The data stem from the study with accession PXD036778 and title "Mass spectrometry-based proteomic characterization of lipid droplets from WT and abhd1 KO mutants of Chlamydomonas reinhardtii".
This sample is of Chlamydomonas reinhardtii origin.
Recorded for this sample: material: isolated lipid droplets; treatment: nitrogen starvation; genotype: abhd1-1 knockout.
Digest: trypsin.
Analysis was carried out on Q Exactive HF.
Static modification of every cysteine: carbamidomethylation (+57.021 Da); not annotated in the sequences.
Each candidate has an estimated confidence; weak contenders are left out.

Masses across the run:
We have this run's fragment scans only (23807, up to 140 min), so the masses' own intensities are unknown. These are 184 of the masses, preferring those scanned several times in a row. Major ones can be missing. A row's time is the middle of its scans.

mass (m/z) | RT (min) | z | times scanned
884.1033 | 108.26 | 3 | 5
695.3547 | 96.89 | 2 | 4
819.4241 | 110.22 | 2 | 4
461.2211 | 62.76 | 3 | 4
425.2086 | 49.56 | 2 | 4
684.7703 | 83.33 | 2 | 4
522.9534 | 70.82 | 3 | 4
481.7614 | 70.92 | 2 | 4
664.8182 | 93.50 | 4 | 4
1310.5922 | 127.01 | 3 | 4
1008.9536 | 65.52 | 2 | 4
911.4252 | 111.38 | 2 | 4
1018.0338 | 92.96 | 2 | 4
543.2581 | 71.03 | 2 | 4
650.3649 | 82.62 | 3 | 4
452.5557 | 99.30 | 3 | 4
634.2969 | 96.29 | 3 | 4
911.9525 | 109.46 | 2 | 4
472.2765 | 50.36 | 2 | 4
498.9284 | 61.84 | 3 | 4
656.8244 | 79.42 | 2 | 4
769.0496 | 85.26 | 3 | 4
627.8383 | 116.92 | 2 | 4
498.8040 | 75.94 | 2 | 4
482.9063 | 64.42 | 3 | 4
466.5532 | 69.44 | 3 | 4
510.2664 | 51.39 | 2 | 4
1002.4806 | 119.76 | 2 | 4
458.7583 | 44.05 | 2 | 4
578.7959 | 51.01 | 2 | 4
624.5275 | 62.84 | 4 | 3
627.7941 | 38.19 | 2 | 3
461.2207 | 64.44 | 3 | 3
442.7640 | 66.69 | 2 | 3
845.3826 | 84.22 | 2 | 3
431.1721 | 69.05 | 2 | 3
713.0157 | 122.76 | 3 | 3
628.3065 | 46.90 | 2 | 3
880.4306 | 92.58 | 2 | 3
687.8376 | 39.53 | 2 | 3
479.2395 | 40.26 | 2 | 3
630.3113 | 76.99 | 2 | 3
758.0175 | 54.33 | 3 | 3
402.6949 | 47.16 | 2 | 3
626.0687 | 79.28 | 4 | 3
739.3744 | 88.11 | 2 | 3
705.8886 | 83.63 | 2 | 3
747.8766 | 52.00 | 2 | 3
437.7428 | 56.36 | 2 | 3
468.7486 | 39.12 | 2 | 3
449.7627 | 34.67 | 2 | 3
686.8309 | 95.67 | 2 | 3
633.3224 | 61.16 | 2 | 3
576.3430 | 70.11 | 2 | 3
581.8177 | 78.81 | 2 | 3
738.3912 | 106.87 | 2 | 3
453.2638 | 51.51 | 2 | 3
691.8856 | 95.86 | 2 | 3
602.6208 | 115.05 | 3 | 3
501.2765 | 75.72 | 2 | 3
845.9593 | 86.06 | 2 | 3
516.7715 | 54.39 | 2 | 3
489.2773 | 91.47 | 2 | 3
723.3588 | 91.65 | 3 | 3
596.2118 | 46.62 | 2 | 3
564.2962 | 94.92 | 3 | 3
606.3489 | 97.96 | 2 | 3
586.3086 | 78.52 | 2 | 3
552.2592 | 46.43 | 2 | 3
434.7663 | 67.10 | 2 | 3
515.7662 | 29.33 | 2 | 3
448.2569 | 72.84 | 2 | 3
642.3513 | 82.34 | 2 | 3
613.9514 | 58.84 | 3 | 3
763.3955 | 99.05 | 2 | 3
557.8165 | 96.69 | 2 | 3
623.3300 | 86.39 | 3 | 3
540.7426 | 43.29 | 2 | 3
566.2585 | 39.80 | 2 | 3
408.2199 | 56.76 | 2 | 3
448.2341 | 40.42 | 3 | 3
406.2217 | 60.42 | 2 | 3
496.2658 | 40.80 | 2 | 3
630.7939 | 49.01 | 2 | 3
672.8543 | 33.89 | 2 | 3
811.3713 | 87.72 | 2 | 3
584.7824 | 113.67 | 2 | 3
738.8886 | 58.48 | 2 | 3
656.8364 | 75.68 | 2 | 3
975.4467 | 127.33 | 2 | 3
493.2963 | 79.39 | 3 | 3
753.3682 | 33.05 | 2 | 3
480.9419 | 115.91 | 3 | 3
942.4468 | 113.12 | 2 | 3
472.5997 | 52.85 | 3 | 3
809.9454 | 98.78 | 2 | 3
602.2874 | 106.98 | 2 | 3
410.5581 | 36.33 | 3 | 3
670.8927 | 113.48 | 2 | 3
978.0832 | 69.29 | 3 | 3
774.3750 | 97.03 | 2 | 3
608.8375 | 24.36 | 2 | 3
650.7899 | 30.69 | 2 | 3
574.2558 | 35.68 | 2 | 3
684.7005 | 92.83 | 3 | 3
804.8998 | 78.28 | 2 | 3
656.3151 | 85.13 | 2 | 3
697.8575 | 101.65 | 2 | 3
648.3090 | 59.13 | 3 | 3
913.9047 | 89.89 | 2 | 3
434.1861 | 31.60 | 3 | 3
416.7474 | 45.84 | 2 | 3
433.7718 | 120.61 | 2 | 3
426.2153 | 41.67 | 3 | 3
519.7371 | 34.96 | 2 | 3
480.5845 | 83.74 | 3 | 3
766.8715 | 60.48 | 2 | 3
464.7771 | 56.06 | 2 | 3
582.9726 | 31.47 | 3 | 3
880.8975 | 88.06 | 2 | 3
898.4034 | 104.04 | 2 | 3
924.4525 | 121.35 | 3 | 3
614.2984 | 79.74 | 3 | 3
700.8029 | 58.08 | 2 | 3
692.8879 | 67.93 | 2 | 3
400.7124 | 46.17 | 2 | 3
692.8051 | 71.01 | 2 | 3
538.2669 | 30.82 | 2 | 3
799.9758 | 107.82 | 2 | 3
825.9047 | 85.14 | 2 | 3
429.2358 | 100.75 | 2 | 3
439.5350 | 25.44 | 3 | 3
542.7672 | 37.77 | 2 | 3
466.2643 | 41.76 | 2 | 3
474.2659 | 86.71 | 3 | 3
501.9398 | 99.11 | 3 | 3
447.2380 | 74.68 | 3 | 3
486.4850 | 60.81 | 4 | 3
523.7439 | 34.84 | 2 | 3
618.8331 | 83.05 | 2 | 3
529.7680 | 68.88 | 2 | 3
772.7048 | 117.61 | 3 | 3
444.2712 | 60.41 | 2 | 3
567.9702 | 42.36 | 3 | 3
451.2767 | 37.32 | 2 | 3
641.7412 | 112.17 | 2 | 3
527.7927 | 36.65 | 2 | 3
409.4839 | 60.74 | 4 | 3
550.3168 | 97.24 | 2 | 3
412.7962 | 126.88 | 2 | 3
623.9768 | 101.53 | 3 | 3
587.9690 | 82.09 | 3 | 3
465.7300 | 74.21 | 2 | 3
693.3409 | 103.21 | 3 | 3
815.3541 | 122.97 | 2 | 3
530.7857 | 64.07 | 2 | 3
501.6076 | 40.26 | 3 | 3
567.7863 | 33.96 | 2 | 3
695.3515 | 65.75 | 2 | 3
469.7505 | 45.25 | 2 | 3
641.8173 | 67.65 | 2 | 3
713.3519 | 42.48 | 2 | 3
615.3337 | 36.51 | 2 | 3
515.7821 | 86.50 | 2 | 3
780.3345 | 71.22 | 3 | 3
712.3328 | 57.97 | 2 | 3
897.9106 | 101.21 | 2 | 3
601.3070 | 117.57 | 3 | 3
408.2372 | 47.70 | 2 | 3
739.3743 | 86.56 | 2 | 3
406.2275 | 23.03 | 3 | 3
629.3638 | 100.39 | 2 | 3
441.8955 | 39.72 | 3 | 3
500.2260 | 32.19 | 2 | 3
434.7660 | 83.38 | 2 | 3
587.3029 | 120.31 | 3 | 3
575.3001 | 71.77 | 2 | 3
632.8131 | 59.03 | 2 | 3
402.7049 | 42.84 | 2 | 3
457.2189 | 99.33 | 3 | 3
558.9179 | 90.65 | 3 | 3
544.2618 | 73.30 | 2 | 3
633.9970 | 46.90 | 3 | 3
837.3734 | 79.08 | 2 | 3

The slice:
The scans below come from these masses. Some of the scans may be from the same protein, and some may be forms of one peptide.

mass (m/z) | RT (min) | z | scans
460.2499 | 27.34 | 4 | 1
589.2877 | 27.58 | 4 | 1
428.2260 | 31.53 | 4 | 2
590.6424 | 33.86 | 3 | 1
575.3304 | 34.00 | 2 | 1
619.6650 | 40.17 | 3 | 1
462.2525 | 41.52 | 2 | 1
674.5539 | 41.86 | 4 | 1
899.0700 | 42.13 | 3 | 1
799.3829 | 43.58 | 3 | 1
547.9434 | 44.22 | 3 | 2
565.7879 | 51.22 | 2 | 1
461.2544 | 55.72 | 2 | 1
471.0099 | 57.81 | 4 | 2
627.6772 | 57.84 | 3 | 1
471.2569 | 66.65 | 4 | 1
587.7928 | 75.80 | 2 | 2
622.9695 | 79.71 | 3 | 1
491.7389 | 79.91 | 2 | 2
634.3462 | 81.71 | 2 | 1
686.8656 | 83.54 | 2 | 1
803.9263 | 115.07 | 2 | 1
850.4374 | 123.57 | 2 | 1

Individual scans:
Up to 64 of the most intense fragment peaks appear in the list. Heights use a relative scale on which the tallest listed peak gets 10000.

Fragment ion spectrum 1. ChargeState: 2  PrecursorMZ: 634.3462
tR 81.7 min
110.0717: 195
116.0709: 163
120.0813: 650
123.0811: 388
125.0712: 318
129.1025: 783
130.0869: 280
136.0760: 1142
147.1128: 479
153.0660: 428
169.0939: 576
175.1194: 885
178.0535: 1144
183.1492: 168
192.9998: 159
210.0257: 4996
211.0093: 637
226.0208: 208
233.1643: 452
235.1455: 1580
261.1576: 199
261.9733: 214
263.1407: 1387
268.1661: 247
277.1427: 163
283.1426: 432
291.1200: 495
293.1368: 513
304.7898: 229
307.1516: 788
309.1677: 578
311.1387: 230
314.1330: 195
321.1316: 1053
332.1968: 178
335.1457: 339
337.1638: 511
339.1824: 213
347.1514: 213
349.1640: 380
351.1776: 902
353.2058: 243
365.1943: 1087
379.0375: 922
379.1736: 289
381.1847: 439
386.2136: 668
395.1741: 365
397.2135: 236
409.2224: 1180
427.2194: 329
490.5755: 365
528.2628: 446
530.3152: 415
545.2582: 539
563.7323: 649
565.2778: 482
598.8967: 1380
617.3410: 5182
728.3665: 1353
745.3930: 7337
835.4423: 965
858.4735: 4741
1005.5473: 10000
Peaks accounted for:
175.1194	y1
617.3410	y6
309.1677	y6²⁺
745.3930	y7
858.4735	y8
1005.5473	y9
263.1407	b2
728.3665	y7-NH3
235.1455	a2
233.1643	internal FL-CO
261.1576	internal FL
120.0813	Imm-F
136.0760	Imm-Y
Putative IDs:
  YVFLQSAVNAR 85%
From: DUF676 domain-containing protein (CHLRE_12g499950v5, A0A2K3D3A7)

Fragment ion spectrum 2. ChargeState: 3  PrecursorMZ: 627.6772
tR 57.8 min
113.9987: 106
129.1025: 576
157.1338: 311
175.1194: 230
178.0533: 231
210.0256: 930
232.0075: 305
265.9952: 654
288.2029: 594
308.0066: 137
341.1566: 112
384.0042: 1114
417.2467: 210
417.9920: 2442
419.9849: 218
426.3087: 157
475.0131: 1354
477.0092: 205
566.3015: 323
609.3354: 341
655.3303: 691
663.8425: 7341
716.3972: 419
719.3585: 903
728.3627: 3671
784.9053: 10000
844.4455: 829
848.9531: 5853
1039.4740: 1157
Peaks accounted for:
175.1194	y1
288.2029	y2
417.2467	y3
716.3972	y6
663.8425	y11²⁺
728.3627	y12²⁺
784.9053	y13²⁺
848.9531	y14²⁺
566.3015	y14³⁺
426.3087	b4
655.3303	y11-NH3²⁺
719.3585	y12-H2O²⁺
157.1338	a2
Putative IDs:
  AIKLEPNNREVAEELR 99%
From: peptidylprolyl isomerase (CHLRE_02g092250v5, A0A2K3E1B6)

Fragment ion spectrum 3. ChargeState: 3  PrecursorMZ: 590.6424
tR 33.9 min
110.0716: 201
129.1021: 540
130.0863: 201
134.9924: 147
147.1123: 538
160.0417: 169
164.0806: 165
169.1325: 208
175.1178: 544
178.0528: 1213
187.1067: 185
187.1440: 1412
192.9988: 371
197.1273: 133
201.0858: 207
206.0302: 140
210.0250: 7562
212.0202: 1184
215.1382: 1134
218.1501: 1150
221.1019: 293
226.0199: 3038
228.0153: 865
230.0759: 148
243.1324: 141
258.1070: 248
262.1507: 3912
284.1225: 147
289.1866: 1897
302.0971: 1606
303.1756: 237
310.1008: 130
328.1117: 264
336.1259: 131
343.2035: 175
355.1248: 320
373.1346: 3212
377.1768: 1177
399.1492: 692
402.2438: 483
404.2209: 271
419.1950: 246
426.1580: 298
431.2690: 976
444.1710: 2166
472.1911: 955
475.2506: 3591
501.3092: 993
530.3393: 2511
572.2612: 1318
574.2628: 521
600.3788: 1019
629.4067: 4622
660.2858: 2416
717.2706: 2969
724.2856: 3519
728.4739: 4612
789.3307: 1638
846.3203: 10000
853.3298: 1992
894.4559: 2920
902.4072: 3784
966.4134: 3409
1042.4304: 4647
Peaks accounted for:
147.1123	y1
431.2690	y4
530.3393	y5
629.4067	y6
728.4739	y7
230.0759	b2
717.2706	b6
846.3203	b7
472.1911	b8²⁺
1042.4304	b9
129.1021	y1-H2O
130.0863	y1-NH3
343.2035	y3-NH3
Putative IDs:
  NDRDTDEPVVVVAGRK 99%
From: peptidylprolyl isomerase (CHLRE_02g092250v5, A0A2K3E1B6)

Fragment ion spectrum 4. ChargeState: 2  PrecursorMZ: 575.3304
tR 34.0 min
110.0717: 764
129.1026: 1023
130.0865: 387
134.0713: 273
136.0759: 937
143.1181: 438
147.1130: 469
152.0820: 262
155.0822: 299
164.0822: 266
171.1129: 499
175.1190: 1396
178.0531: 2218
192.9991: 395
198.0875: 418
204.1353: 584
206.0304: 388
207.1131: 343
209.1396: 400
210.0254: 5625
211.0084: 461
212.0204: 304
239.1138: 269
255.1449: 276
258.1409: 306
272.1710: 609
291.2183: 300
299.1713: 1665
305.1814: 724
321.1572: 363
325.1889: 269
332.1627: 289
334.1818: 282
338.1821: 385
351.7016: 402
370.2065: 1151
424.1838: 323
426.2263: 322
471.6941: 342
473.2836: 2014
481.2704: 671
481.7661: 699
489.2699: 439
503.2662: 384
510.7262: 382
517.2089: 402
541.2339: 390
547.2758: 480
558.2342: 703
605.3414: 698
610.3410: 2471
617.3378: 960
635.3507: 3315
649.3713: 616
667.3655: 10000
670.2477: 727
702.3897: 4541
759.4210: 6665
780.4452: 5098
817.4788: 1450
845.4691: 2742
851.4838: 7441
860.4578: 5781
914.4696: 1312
Peaks accounted for:
175.1190	y1
473.2836	y5
610.3410	y6
667.3655	y7
334.1818	y7²⁺
780.4452	y8
851.4838	y9
171.1129	b2
299.1713	b3
370.2065	b4
481.7661	y10-NH3²⁺
143.1181	a2
110.0717	Imm-H
Putative IDs:
  GLQAIGHGVAAR 99%
From: DUF676 domain-containing protein (CHLRE_12g499950v5, A0A2K3D3A7)

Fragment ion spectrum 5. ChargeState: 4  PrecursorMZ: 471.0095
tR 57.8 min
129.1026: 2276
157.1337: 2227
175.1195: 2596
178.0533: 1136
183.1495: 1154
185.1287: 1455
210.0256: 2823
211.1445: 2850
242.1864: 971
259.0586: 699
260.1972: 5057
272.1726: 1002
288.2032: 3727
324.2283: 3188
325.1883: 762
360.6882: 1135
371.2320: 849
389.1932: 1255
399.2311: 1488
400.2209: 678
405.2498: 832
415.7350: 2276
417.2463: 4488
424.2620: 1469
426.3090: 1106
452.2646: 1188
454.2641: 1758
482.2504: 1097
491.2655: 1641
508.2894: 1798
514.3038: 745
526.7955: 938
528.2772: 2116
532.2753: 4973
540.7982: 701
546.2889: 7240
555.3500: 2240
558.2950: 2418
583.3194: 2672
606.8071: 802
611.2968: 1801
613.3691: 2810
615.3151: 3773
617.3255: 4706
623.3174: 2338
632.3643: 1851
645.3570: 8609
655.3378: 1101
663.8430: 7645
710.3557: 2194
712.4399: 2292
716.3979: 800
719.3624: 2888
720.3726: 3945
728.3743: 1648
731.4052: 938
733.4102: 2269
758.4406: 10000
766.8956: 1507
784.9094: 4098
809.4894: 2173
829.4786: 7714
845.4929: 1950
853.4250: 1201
Same neutral mass as scan 2, at another charge and at about the same time. Shared peaks include that scan's b4, y1, y2, y3, y6, y11²⁺ and y13²⁺.
Peaks accounted for:
175.1195	y1
288.2032	y2
417.2463	y3
546.2889	y4
617.3255	y5
716.3979	y6
558.2950	y9²⁺
615.3151	y10²⁺
663.8430	y11²⁺
784.9094	y13²⁺
185.1287	b2
426.3090	b4
555.3500	b5
583.3194	b10²⁺
399.2311	y3-H2O
400.2209	y3-NH3
528.2772	y4-H2O
606.8071	y10-NH3²⁺
719.3624	y12-H2O²⁺
157.1337	a2
371.2320	internal KLE
482.2504	internal PNNR
710.3557	internal PNNREV
Putative IDs:
  AIKLEPNNREVAEELR 99%
From: peptidylprolyl isomerase (CHLRE_02g092250v5, A0A2K3E1B6)

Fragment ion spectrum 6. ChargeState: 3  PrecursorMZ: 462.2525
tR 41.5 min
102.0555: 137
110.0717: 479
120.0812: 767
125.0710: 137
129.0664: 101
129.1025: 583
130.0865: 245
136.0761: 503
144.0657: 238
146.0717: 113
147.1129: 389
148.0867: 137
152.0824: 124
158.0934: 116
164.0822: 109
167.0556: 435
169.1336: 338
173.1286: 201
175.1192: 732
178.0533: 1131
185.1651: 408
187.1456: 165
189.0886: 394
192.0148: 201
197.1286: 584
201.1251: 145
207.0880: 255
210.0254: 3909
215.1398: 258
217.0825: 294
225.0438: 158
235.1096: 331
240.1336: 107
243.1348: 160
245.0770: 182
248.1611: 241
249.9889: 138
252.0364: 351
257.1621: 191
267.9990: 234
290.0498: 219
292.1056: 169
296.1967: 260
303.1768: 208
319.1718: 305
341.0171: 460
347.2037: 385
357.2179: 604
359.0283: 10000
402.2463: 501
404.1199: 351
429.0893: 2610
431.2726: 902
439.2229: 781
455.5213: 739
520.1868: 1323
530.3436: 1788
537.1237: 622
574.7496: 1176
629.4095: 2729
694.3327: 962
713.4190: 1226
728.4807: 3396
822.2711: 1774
Against scan 3, the neutral mass is about 385.17 Da lighter. Shared peaks include that scan's y1, y4, y5, y6 and y7.
Peaks accounted for:
147.1129	y1
431.2726	y4
530.3436	y5
629.4095	y6
728.4807	y7
217.0825	b2
129.1025	y1-H2O
130.0865	y1-NH3
257.1621	y5-NH3²⁺
189.0886	a2
296.1967	internal PVV
102.0555	Imm-E
Putative IDs:
  DTDEPVVVVAGRK 95%
From: peptidylprolyl isomerase (CHLRE_02g092250v5, A0A2K3E1B6)

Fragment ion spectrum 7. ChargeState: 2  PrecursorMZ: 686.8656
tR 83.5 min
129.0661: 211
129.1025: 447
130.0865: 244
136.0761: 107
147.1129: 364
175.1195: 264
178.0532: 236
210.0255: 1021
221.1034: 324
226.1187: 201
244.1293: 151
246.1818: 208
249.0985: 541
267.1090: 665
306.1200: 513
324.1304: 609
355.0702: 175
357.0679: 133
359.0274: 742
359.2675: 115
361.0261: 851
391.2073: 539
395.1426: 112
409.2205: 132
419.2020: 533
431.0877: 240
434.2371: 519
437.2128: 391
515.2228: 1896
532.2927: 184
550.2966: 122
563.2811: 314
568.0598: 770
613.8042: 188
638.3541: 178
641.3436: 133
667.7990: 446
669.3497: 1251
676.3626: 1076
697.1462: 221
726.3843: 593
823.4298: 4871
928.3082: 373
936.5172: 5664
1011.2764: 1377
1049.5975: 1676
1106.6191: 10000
Peaks accounted for:
175.1195	y1
434.2371	y4
563.2811	y5
676.3626	y6
823.4298	y7
936.5172	y8
1049.5975	y9
1106.6191	y10
267.1090	b2
324.1304	b3
437.2128	b4
550.2966	b5
249.0985	b2-H2O
306.1200	b3-H2O
419.2020	b4-H2O
532.2927	b5-H2O
409.2205	a4
Putative IDs:
  EHGLIFLETSAR 99%
From: GTP-binding protein YPTC4 (YPTC4, Q39570)

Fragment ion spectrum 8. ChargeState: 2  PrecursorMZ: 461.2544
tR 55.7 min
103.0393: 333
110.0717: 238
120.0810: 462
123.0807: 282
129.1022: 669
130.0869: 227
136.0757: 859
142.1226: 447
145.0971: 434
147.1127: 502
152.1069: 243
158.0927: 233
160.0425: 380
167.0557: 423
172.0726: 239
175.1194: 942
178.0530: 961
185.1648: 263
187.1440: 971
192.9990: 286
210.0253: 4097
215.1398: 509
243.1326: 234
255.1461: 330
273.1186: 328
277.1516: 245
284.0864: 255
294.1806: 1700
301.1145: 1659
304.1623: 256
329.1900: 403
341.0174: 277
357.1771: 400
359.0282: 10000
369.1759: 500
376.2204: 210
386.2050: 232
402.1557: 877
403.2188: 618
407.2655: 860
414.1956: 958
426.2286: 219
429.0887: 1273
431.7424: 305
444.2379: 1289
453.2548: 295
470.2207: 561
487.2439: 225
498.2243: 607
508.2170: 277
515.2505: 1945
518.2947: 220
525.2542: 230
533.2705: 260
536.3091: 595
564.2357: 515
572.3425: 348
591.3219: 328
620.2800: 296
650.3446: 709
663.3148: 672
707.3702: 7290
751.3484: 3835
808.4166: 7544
Peaks accounted for:
147.1127	y1
294.1806	y2
407.2655	y3
536.3091	y4
650.3446	y5
707.3702	y6
808.4166	y7
215.1398	b2
386.2050	b4
515.2505	b5
129.1022	y1-H2O
130.0869	y1-NH3
277.1516	y2-NH3
518.2947	y4-H2O
369.1759	b4-NH3
498.2243	b5-NH3
187.1440	a2
273.1186	internal TGN
301.1145	internal GNE
357.1771	internal NEL
414.1956	internal GNEL
120.0810	Imm-F
Putative IDs:
  LTGNELFK 99%
From: peptidylprolyl isomerase (CHLRE_02g092250v5, A0A2K3E1B6)

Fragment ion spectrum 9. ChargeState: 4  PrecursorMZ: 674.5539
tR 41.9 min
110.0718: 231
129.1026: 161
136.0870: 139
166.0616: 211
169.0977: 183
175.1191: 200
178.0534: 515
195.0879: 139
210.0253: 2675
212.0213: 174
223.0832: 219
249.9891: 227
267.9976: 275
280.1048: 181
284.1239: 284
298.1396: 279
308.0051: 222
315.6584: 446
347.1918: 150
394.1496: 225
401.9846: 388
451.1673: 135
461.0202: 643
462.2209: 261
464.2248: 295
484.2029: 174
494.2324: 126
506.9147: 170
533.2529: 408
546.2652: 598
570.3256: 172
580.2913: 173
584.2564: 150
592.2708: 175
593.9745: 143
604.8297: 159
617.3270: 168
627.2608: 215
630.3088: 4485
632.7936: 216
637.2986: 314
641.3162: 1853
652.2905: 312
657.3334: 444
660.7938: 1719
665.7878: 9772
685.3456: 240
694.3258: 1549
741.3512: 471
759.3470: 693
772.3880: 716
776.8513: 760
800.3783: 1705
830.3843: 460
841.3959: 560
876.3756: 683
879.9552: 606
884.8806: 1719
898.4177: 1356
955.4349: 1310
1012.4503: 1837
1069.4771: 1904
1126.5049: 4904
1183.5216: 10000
Peaks accounted for:
347.1918	y3
462.2209	y4
533.2529	y5
630.3088	y6
315.6584	y6²⁺
759.3470	y7
830.3843	y8
464.2248	y9²⁺
570.3256	b5
685.3456	b6
800.3783	b7
776.8513	b15²⁺
884.8806	b17²⁺
129.1026	y1-H2O
741.3512	y7-H2O
1126.5049	y11-NH3
876.3756	b17-NH3²⁺
772.3880	a7
284.1239	internal PAD
298.1396	internal EPA
484.2029	internal PADAE
110.0718	Imm-H
Putative IDs:
  KQEAIDDLGDSGHADSEPAEPADAEK 90%
From: peptidylprolyl isomerase (CHLRE_02g092250v5, A0A2K3E1B6)

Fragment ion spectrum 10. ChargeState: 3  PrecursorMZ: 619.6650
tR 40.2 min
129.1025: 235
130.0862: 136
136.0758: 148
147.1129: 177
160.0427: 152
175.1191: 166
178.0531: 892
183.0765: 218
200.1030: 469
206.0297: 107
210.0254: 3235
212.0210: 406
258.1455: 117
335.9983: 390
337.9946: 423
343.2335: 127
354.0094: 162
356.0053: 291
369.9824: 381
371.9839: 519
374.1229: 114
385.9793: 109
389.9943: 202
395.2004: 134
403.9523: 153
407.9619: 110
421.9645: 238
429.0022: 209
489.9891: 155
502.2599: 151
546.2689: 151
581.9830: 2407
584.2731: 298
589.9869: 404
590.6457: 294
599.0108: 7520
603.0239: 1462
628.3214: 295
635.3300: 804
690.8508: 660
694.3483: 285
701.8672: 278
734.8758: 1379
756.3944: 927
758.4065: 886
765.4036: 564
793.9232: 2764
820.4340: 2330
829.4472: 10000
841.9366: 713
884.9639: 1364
Peaks accounted for:
147.1129	y1
701.8672	y12²⁺
758.4065	y13²⁺
793.9232	y14²⁺
829.4472	y15²⁺
200.1030	b2
734.8758	b14²⁺
129.1025	y1-H2O
130.0862	y1-NH3
258.1455	y2-H2O
820.4340	y15-H2O²⁺
884.9639	y16-NH3²⁺
183.0765	b2-NH3
Putative IDs:
  AQAALGRTEEARVDLEK 90%
From: peptidylprolyl isomerase (CHLRE_02g092250v5, A0A2K3E1B6)

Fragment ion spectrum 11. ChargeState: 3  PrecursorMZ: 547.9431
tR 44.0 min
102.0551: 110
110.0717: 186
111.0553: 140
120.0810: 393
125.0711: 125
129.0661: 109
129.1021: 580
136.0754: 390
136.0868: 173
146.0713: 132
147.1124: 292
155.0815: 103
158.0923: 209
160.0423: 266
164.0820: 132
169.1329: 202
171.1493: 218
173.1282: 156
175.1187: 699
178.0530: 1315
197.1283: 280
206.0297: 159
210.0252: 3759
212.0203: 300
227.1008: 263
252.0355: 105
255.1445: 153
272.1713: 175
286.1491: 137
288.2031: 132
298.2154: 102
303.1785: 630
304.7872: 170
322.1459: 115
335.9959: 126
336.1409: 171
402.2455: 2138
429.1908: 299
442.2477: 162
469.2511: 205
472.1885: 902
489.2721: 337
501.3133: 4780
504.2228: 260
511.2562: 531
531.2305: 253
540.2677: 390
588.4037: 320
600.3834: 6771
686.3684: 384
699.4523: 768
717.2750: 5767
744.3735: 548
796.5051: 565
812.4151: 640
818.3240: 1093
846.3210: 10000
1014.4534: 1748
Against scan 3, the neutral mass is about 128.10 Da lighter. Recurring here: scan 3's b6, b7 and b8²⁺. Moved by the same mass: that scan's y4 to 303.1785 (y3 here), y5 to 402.2455 (y4 here), y6 to 501.3133 (y5 here), y7 to 600.3834 (y6 here).
Peaks accounted for:
175.1187	y1
303.1785	y3
402.2455	y4
501.3133	y5
600.3834	y6
699.4523	y7
796.5051	y8
717.2750	b6
846.3210	b7
472.1885	b8²⁺
158.0923	y1-NH3
286.1491	y3-NH3
818.3240	a7
129.0661	internal AG
169.1329	internal PV-CO
197.1283	internal PV
227.1008	internal EP
102.0551	Imm-E
Putative IDs:
  NDRDTDEPVVVVAGR 99%
From: peptidylprolyl isomerase (CHLRE_02g092250v5, A0A2K3E1B6)

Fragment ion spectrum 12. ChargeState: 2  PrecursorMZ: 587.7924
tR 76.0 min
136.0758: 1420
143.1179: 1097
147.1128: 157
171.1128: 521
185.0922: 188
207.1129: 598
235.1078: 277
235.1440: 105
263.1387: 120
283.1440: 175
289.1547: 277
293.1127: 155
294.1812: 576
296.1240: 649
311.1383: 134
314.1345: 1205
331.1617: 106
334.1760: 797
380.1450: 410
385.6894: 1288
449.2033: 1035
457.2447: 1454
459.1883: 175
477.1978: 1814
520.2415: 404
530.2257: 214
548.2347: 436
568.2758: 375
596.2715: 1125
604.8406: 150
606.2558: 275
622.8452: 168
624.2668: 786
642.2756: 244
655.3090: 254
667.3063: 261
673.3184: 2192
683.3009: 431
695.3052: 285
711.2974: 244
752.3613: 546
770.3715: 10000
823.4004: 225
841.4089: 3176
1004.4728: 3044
Peaks accounted for:
147.1128	y1
294.1812	y2
457.2447	y3
673.3184	y5
770.3715	y6
385.6894	y6²⁺
841.4089	y7
1004.4728	y8
171.1128	b2
334.1760	b3
568.2758	y4-H2O
655.3090	y5-H2O
752.3613	y6-H2O
823.4004	y7-H2O
143.1179	a2
185.0922	internal PS
207.1129	internal YA-CO
235.1078	internal YA
235.1440	internal VY-CO
263.1387	internal VY
283.1440	internal YF-CO
293.1127	internal EY
296.1240	internal PSE-H2O
311.1383	internal YF
314.1345	internal PSE
380.1450	internal SEY
477.1978	internal PSEY
624.2668	internal PSEYF
136.0758	Imm-Y
Putative IDs:
  AVYAPSEYFK 99%
From: Uncharacterized protein (CHLRE_03g157700v5, A8J7H8)

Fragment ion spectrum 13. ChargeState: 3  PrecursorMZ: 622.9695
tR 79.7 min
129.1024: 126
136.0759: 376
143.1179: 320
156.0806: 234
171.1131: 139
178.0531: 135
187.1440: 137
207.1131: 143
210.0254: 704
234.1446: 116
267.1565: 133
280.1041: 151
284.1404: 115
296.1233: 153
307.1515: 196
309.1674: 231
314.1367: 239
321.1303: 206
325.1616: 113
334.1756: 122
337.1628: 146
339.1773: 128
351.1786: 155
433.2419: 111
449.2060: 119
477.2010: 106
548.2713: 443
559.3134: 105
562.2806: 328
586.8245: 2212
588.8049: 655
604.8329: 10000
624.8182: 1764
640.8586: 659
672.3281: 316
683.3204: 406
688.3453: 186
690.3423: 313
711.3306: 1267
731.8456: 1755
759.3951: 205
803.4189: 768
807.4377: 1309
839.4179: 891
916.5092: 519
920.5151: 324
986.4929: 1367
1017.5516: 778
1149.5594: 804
Against scan 12, this peptide measures about 692.32 Da heavier. The peaks in common include scan 12's b2 and b3. Shifted by that mass, divided by the ion's charge: scan 12's y1 to 839.4179 (y8 here), y2 to 986.4929 (y9 here), y3 to 1149.5594 (y10 here), y6²⁺ to 731.8456 (y13²⁺ here).
Peaks accounted for:
234.1446	y2
548.2713	y6
711.3306	y7
839.4179	y8
986.4929	y9
1149.5594	y10
683.3204	y12²⁺
731.8456	y13²⁺
171.1131	b2
334.1756	b3
129.1024	y1-H2O
143.1179	a2
296.1233	internal PSE-H2O
314.1367	internal PSE
477.2010	internal PSEY
136.0759	Imm-Y
Putative IDs:
  AVYAPSEYFKYGEGASK 99%
From: Uncharacterized protein (CHLRE_03g157700v5, A8J7H8)

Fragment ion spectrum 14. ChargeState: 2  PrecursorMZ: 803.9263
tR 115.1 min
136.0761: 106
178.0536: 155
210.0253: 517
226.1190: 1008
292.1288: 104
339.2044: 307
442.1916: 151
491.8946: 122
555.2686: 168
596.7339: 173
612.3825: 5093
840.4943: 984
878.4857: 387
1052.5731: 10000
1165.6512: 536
Peaks accounted for:
612.3825	y5
840.4943	y7
1052.5731	y9
1165.6512	y10
442.1916	b4
555.2686	b5
226.1190	internal PQ
339.2044	internal PQL
Putative IDs:
  DTPQLPDLDPQLVR 90%
From: DUF676 domain-containing protein (CHLRE_12g499950v5, A0A2K3D3A7)

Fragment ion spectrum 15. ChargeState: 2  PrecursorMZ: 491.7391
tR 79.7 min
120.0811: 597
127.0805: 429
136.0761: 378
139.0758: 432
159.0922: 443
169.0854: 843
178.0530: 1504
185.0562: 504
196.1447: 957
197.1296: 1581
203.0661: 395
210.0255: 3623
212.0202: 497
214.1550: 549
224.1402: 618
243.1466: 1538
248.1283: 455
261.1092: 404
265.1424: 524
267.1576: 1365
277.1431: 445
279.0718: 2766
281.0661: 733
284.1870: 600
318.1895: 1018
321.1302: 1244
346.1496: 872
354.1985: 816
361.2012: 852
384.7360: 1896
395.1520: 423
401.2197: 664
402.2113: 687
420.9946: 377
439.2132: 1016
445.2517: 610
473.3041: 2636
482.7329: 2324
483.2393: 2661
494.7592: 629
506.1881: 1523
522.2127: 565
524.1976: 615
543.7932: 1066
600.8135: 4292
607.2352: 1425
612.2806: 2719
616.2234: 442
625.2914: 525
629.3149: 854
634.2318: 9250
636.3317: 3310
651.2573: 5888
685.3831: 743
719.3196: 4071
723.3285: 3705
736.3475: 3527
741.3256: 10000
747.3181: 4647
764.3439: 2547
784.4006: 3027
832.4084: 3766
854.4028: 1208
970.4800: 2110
Peaks accounted for:
483.2393	y4
612.2806	y5
741.3256	y6
854.4028	y7
651.2573	b5
764.3439	b6
224.1402	b2-H2O
634.2318	b5-NH3
747.3181	b6-NH3
214.1550	a2
736.3475	a6
482.7329	prec-H2O²⁺
Putative IDs:
  QLEEELLS + a sodium ion in place of a proton (+21.982 Da) (site open) 90%
From: Uncharacterized protein (CHLRE_03g157700v5, A8J7H8)

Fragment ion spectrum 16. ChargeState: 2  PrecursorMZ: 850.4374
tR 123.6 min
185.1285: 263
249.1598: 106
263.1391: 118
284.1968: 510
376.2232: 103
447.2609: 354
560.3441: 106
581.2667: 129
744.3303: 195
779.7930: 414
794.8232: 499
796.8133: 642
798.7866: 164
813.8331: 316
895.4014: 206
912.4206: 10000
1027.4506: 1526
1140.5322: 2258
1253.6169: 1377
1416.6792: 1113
Peaks accounted for:
581.2667	y5
744.3303	y6
912.4206	y8
1027.4506	y9
1140.5322	y10
1253.6169	y11
1416.6792	y12
185.1285	b2
284.1968	b3
447.2609	b4
560.3441	b5
895.4014	y8-NH3
263.1391	internal VY
376.2232	internal LVY
Putative IDs:
  ALVYIIDPAYGYGER 99%
From: peptidylprolyl isomerase (CHLRE_02g092250v5, A0A2K3E1B6)

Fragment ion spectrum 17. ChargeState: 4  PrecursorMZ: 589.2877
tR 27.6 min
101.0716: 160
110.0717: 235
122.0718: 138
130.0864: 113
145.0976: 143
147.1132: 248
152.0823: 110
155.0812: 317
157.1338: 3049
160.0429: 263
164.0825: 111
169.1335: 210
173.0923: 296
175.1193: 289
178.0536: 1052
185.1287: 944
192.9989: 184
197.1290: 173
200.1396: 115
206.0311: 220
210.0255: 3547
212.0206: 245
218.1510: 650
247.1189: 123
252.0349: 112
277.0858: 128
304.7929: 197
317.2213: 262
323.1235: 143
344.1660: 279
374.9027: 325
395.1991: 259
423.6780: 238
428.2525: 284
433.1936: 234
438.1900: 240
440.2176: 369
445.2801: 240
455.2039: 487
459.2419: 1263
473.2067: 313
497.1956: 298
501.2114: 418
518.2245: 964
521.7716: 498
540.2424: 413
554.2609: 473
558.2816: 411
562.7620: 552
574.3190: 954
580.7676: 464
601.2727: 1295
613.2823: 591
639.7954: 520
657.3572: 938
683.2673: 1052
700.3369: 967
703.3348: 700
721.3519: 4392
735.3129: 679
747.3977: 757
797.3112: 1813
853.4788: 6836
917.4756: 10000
Peaks accounted for:
147.1132	y1
218.1510	y2
317.2213	y3
445.2801	y4
574.3190	y5
721.3519	y6
917.4756	y8
459.2419	y8²⁺
700.3369	y18³⁺
185.1287	b2
130.0864	y1-NH3
200.1396	y2-H2O
428.2525	y4-NH3
657.3572	y6-CH4SO
703.3348	y6-H2O
853.4788	y8-CH4SO
157.1338	a2
145.0976	internal AT-CO
155.0812	internal AT-H2O
169.1335	internal PV-CO
173.0923	internal AT
197.1290	internal PV
277.0858	internal M[Oxidation]E
344.1660	internal PVM[Oxidation]
473.2067	internal EPVM[Oxidation]
101.0716	Imm-Q
110.0717	Imm-H
Putative IDs:
  AIATEEHDNKQAEPVM[Oxidation]EQVAK 90%
From: peptidylprolyl isomerase (CHLRE_02g092250v5, A0A2K3E1B6)

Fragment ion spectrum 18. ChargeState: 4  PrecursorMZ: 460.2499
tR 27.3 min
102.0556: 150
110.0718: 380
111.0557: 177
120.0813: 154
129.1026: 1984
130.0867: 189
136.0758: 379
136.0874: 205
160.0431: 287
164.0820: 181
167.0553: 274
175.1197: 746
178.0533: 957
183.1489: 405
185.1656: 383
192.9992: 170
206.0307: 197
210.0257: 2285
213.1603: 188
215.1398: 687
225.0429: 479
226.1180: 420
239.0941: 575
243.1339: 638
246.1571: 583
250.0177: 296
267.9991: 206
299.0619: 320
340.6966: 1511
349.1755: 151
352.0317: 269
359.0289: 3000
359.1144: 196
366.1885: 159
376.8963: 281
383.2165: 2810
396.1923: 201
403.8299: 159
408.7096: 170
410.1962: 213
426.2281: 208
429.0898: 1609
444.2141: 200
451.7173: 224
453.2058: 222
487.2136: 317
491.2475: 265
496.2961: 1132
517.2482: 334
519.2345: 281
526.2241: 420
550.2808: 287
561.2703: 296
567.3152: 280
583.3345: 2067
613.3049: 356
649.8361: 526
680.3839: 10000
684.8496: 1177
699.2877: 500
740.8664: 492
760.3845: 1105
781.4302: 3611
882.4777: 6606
Peaks accounted for:
175.1197	y1
246.1571	y2
383.2165	y3
496.2961	y4
583.3345	y5
680.3839	y6
340.6966	y6²⁺
781.4302	y7
882.4777	y8
684.8496	y13²⁺
366.1885	y3-NH3
185.1656	internal VL-CO
213.1603	internal VL
215.1398	internal LE-CO
243.1339	internal LE
102.0556	Imm-E
110.0718	Imm-H
Putative IDs:
  KVLEAGDDKTTPSLHAR 99%
From: peptidylprolyl isomerase (CHLRE_02g092250v5, A0A2K3E1B6)

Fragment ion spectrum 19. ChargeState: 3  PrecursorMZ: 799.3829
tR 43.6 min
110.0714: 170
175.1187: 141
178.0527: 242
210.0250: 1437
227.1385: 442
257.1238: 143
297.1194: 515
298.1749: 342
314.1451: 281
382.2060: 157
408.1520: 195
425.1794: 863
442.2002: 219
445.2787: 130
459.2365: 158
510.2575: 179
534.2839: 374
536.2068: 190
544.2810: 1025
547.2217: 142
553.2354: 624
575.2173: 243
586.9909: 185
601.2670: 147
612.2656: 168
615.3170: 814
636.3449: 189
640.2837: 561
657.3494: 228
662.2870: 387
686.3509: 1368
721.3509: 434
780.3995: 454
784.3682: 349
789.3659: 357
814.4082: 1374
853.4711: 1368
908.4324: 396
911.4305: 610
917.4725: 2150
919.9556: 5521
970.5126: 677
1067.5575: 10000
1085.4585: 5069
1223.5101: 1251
Relative to scan 17, the neutral mass is about 42.01 Da heavier. The peaks in common include scan 17's y4, y6, y8 and y8²⁺. Shifted by that mass: that scan's b2 to 227.1385.
Peaks accounted for:
445.2787	y4
721.3509	y6
917.4725	y8
459.2365	y8²⁺
227.1385	b2
298.1749	b3
657.3494	y6-CH4SO
853.4711	y8-CH4SO
510.2575	b5-H2O
110.0714	Imm-H
Putative IDs:
  [Acetyl]-AIATEEHDNKQAEPVM[Oxidation]EQVAK 90%
From: peptidylprolyl isomerase (CHLRE_02g092250v5, A0A2K3E1B6)

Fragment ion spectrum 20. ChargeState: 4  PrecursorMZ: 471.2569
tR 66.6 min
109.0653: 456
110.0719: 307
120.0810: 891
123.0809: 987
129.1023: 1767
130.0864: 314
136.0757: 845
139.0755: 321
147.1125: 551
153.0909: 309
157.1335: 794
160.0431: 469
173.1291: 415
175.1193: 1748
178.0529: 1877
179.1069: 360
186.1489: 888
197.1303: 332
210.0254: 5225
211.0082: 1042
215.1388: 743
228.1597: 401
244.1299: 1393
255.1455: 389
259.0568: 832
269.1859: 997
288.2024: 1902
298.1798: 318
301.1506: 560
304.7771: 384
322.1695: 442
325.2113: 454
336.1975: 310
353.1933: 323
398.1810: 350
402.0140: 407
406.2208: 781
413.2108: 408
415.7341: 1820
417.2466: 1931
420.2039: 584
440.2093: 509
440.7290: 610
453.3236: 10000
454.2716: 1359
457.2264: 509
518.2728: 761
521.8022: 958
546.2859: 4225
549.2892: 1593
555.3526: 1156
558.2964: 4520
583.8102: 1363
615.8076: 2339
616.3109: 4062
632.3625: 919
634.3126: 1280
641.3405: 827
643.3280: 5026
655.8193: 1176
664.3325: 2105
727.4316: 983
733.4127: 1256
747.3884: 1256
Relative to scan 2, the neutral mass is about 0.99 Da heavier. The peaks in common include scan 2's y1, y2 and y3. Moved by the same mass, divided by the ion's charge: scan 2's y11²⁺ to 664.3325.
Peaks accounted for:
175.1193	y1
288.2024	y2
417.2466	y3
546.2859	y4
558.2964	y9²⁺
615.8076	y10²⁺
664.3325	y11²⁺
555.3526	b5
583.8102	b10²⁺
549.2892	y9-H2O²⁺
655.8193	y11-NH3²⁺
157.1335	a2
Putative IDs:
  AIKLEPN[Deamidated]NREVAEELR 95%
From: peptidylprolyl isomerase (CHLRE_02g092250v5, A0A2K3E1B6)

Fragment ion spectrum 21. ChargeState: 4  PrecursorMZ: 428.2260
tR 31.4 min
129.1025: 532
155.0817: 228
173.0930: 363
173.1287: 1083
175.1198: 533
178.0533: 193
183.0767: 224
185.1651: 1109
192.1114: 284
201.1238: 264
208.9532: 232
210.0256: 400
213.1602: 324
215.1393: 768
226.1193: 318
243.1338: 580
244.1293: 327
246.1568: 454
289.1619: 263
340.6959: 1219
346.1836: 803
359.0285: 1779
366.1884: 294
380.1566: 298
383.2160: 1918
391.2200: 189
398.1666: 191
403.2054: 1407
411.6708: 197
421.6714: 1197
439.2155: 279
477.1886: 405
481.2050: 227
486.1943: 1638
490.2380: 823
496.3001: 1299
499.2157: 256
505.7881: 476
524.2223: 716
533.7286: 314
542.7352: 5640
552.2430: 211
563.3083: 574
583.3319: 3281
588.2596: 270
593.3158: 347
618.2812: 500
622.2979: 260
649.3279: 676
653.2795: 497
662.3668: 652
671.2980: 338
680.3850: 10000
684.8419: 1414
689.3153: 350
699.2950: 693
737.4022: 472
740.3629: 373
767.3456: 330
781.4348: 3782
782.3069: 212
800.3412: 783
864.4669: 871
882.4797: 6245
Against scan 18, the neutral mass is about 128.10 Da lighter. The peaks in common include that scan's y3, y4, y5, y6, y6²⁺, y7, y8 and y13²⁺.
Peaks accounted for:
175.1198	y1
246.1568	y2
383.2160	y3
192.1114	y3²⁺
496.3001	y4
583.3319	y5
680.3850	y6
340.6959	y6²⁺
781.4348	y7
391.2200	y7²⁺
882.4797	y8
505.7881	y9²⁺
563.3083	y10²⁺
649.3279	y12²⁺
684.8419	y13²⁺
213.1602	b2
366.1884	y3-NH3
864.4669	y8-H2O
740.3629	y14-H2O²⁺
185.1651	a2
173.1287	internal SL-CO
201.1238	internal SL
215.1393	internal LE-CO
243.1338	internal LE
244.1293	internal DK
Putative IDs:
  VLEAGDDKTTPSLHAR 99%
From: peptidylprolyl isomerase (CHLRE_02g092250v5, A0A2K3E1B6)

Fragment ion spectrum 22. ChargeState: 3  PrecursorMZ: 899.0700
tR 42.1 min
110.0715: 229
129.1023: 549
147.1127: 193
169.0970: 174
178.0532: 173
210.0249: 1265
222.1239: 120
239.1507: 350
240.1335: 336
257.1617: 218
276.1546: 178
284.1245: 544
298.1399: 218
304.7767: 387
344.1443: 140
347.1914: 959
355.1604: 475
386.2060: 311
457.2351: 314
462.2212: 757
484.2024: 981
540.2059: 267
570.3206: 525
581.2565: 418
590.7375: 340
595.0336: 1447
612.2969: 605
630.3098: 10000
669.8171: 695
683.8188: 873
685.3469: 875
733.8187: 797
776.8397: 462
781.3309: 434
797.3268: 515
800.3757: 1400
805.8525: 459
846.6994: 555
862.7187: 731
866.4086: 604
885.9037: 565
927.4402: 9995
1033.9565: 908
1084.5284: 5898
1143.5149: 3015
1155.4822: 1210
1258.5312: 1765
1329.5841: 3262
Same neutral mass as scan 9, at another charge and at about the same time. Recurring here: scan 9's b5, b6, b7, b15²⁺, y3, y4 and y6.
Peaks accounted for:
147.1127	y1
276.1546	y2
347.1914	y3
462.2212	y4
630.3098	y6
927.4402	y9
1143.5149	y11
1258.5312	y12
1329.5841	y13
733.8187	y14²⁺
805.8525	y16²⁺
1155.4822	y23²⁺
257.1617	b2
386.2060	b3
457.2351	b4
570.3206	b5
685.3469	b6
800.3757	b7
683.8188	b13²⁺
776.8397	b15²⁺
129.1023	y1-H2O
612.2969	y6-H2O
797.3268	y16-NH3²⁺
239.1507	b2-H2O
240.1335	b2-NH3
169.0970	internal PA
284.1245	internal PAD
298.1399	internal EPA
344.1443	internal IDD
355.1604	internal PADA
484.2024	internal PADAE
581.2565	internal PAEPAD
110.0715	Imm-H
Putative IDs:
  KQEAIDDLGDSGHADSEPAEPADAEK 99%
From: peptidylprolyl isomerase (CHLRE_02g092250v5, A0A2K3E1B6)

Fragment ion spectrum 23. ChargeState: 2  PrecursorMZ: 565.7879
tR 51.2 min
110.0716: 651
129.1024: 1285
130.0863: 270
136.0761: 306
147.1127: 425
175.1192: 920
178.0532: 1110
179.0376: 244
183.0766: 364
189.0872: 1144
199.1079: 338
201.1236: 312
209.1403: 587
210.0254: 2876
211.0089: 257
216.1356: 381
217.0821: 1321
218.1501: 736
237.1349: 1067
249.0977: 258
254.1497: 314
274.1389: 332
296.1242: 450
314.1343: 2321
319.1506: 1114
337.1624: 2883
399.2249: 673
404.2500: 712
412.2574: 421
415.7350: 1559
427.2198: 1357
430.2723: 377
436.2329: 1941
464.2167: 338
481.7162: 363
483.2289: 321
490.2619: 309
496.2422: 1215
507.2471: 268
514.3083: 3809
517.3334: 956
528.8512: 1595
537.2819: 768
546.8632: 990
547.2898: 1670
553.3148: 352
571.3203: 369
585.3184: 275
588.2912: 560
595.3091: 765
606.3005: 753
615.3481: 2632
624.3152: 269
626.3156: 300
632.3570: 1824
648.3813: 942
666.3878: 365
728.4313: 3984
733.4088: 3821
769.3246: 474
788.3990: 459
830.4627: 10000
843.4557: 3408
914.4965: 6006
Peaks accounted for:
175.1192	y1
615.3481	y5
728.4313	y6
843.4557	y7
914.4965	y8
217.0821	b2
189.0872	a2
427.2198	internal DLTP
Putative IDs:
  SEADLTPLER 99%
From: Uncharacterized protein (CHLRE_01g017050v5, A0A2K3E5T9)

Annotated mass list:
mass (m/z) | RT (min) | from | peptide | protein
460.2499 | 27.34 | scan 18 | KVLEAGDDKTTPSLHAR | peptidylprolyl isomerase (A0A2K3E1B6)
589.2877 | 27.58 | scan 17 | AIATEEHDNKQAEPVM[Oxidation]EQVAK | peptidylprolyl isomerase (A0A2K3E1B6)
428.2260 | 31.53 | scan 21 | VLEAGDDKTTPSLHAR | peptidylprolyl isomerase (A0A2K3E1B6)
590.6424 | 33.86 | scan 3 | NDRDTDEPVVVVAGRK | peptidylprolyl isomerase (A0A2K3E1B6)
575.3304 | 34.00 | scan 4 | GLQAIGHGVAAR | DUF676 domain-containing protein (A0A2K3D3A7)
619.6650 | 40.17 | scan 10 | AQAALGRTEEARVDLEK | peptidylprolyl isomerase (A0A2K3E1B6)
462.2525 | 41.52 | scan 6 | DTDEPVVVVAGRK | peptidylprolyl isomerase (A0A2K3E1B6)
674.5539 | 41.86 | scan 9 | KQEAIDDLGDSGHADSEPAEPADAEK | peptidylprolyl isomerase (A0A2K3E1B6)
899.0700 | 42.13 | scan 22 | KQEAIDDLGDSGHADSEPAEPADAEK | peptidylprolyl isomerase (A0A2K3E1B6)
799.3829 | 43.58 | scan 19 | [Acetyl]-AIATEEHDNKQAEPVM[Oxidation]EQVAK | peptidylprolyl isomerase (A0A2K3E1B6)
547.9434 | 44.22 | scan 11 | NDRDTDEPVVVVAGR | peptidylprolyl isomerase (A0A2K3E1B6)
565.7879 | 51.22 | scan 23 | SEADLTPLER | Uncharacterized protein (A0A2K3E5T9)
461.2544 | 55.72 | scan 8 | LTGNELFK | peptidylprolyl isomerase (A0A2K3E1B6)
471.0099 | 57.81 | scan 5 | AIKLEPNNREVAEELR | peptidylprolyl isomerase (A0A2K3E1B6)
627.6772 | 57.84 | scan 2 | AIKLEPNNREVAEELR | peptidylprolyl isomerase (A0A2K3E1B6)
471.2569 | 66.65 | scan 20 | AIKLEPN[Deamidated]NREVAEELR | peptidylprolyl isomerase (A0A2K3E1B6)
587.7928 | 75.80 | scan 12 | AVYAPSEYFK | Uncharacterized protein (A8J7H8)
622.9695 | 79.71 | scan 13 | AVYAPSEYFKYGEGASK | Uncharacterized protein (A8J7H8)
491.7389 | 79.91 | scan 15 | QLEEELLS plus a sodium ion in place of a proton (+21.982 Da), site not determined | Uncharacterized protein (A8J7H8)
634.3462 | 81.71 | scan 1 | YVFLQSAVNAR | DUF676 domain-containing protein (A0A2K3D3A7)
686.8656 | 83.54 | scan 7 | EHGLIFLETSAR | YPTC4
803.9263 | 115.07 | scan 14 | DTPQLPDLDPQLVR | DUF676 domain-containing protein (A0A2K3D3A7)
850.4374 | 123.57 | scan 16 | ALVYIIDPAYGYGER | peptidylprolyl isomerase (A0A2K3E1B6)

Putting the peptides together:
- Scans 1, 4 and 14: 3 peptides of DUF676 domain-containing protein (CHLRE_12g499950v5, A0A2K3D3A7). These scans cover residues 45-55, 159-170 and 237-250 of its 498 residues.
- Scans 2, 3, 5, 6, 8, 9, 10, 11, 16, 17, 18, 19, 20, 21 and 22: 11 peptides of peptidylprolyl isomerase (CHLRE_02g092250v5, A0A2K3E1B6). These scans cover residues 2-48, 73-89, 110-125, 146-160, 212-219 and 301-333 of its 499 residues.
- Scans 12, 13 and 15: 3 peptides of Uncharacterized protein (CHLRE_03g157700v5, A8J7H8). These scans cover residues 12-28 and 89-96 of its 96 residues.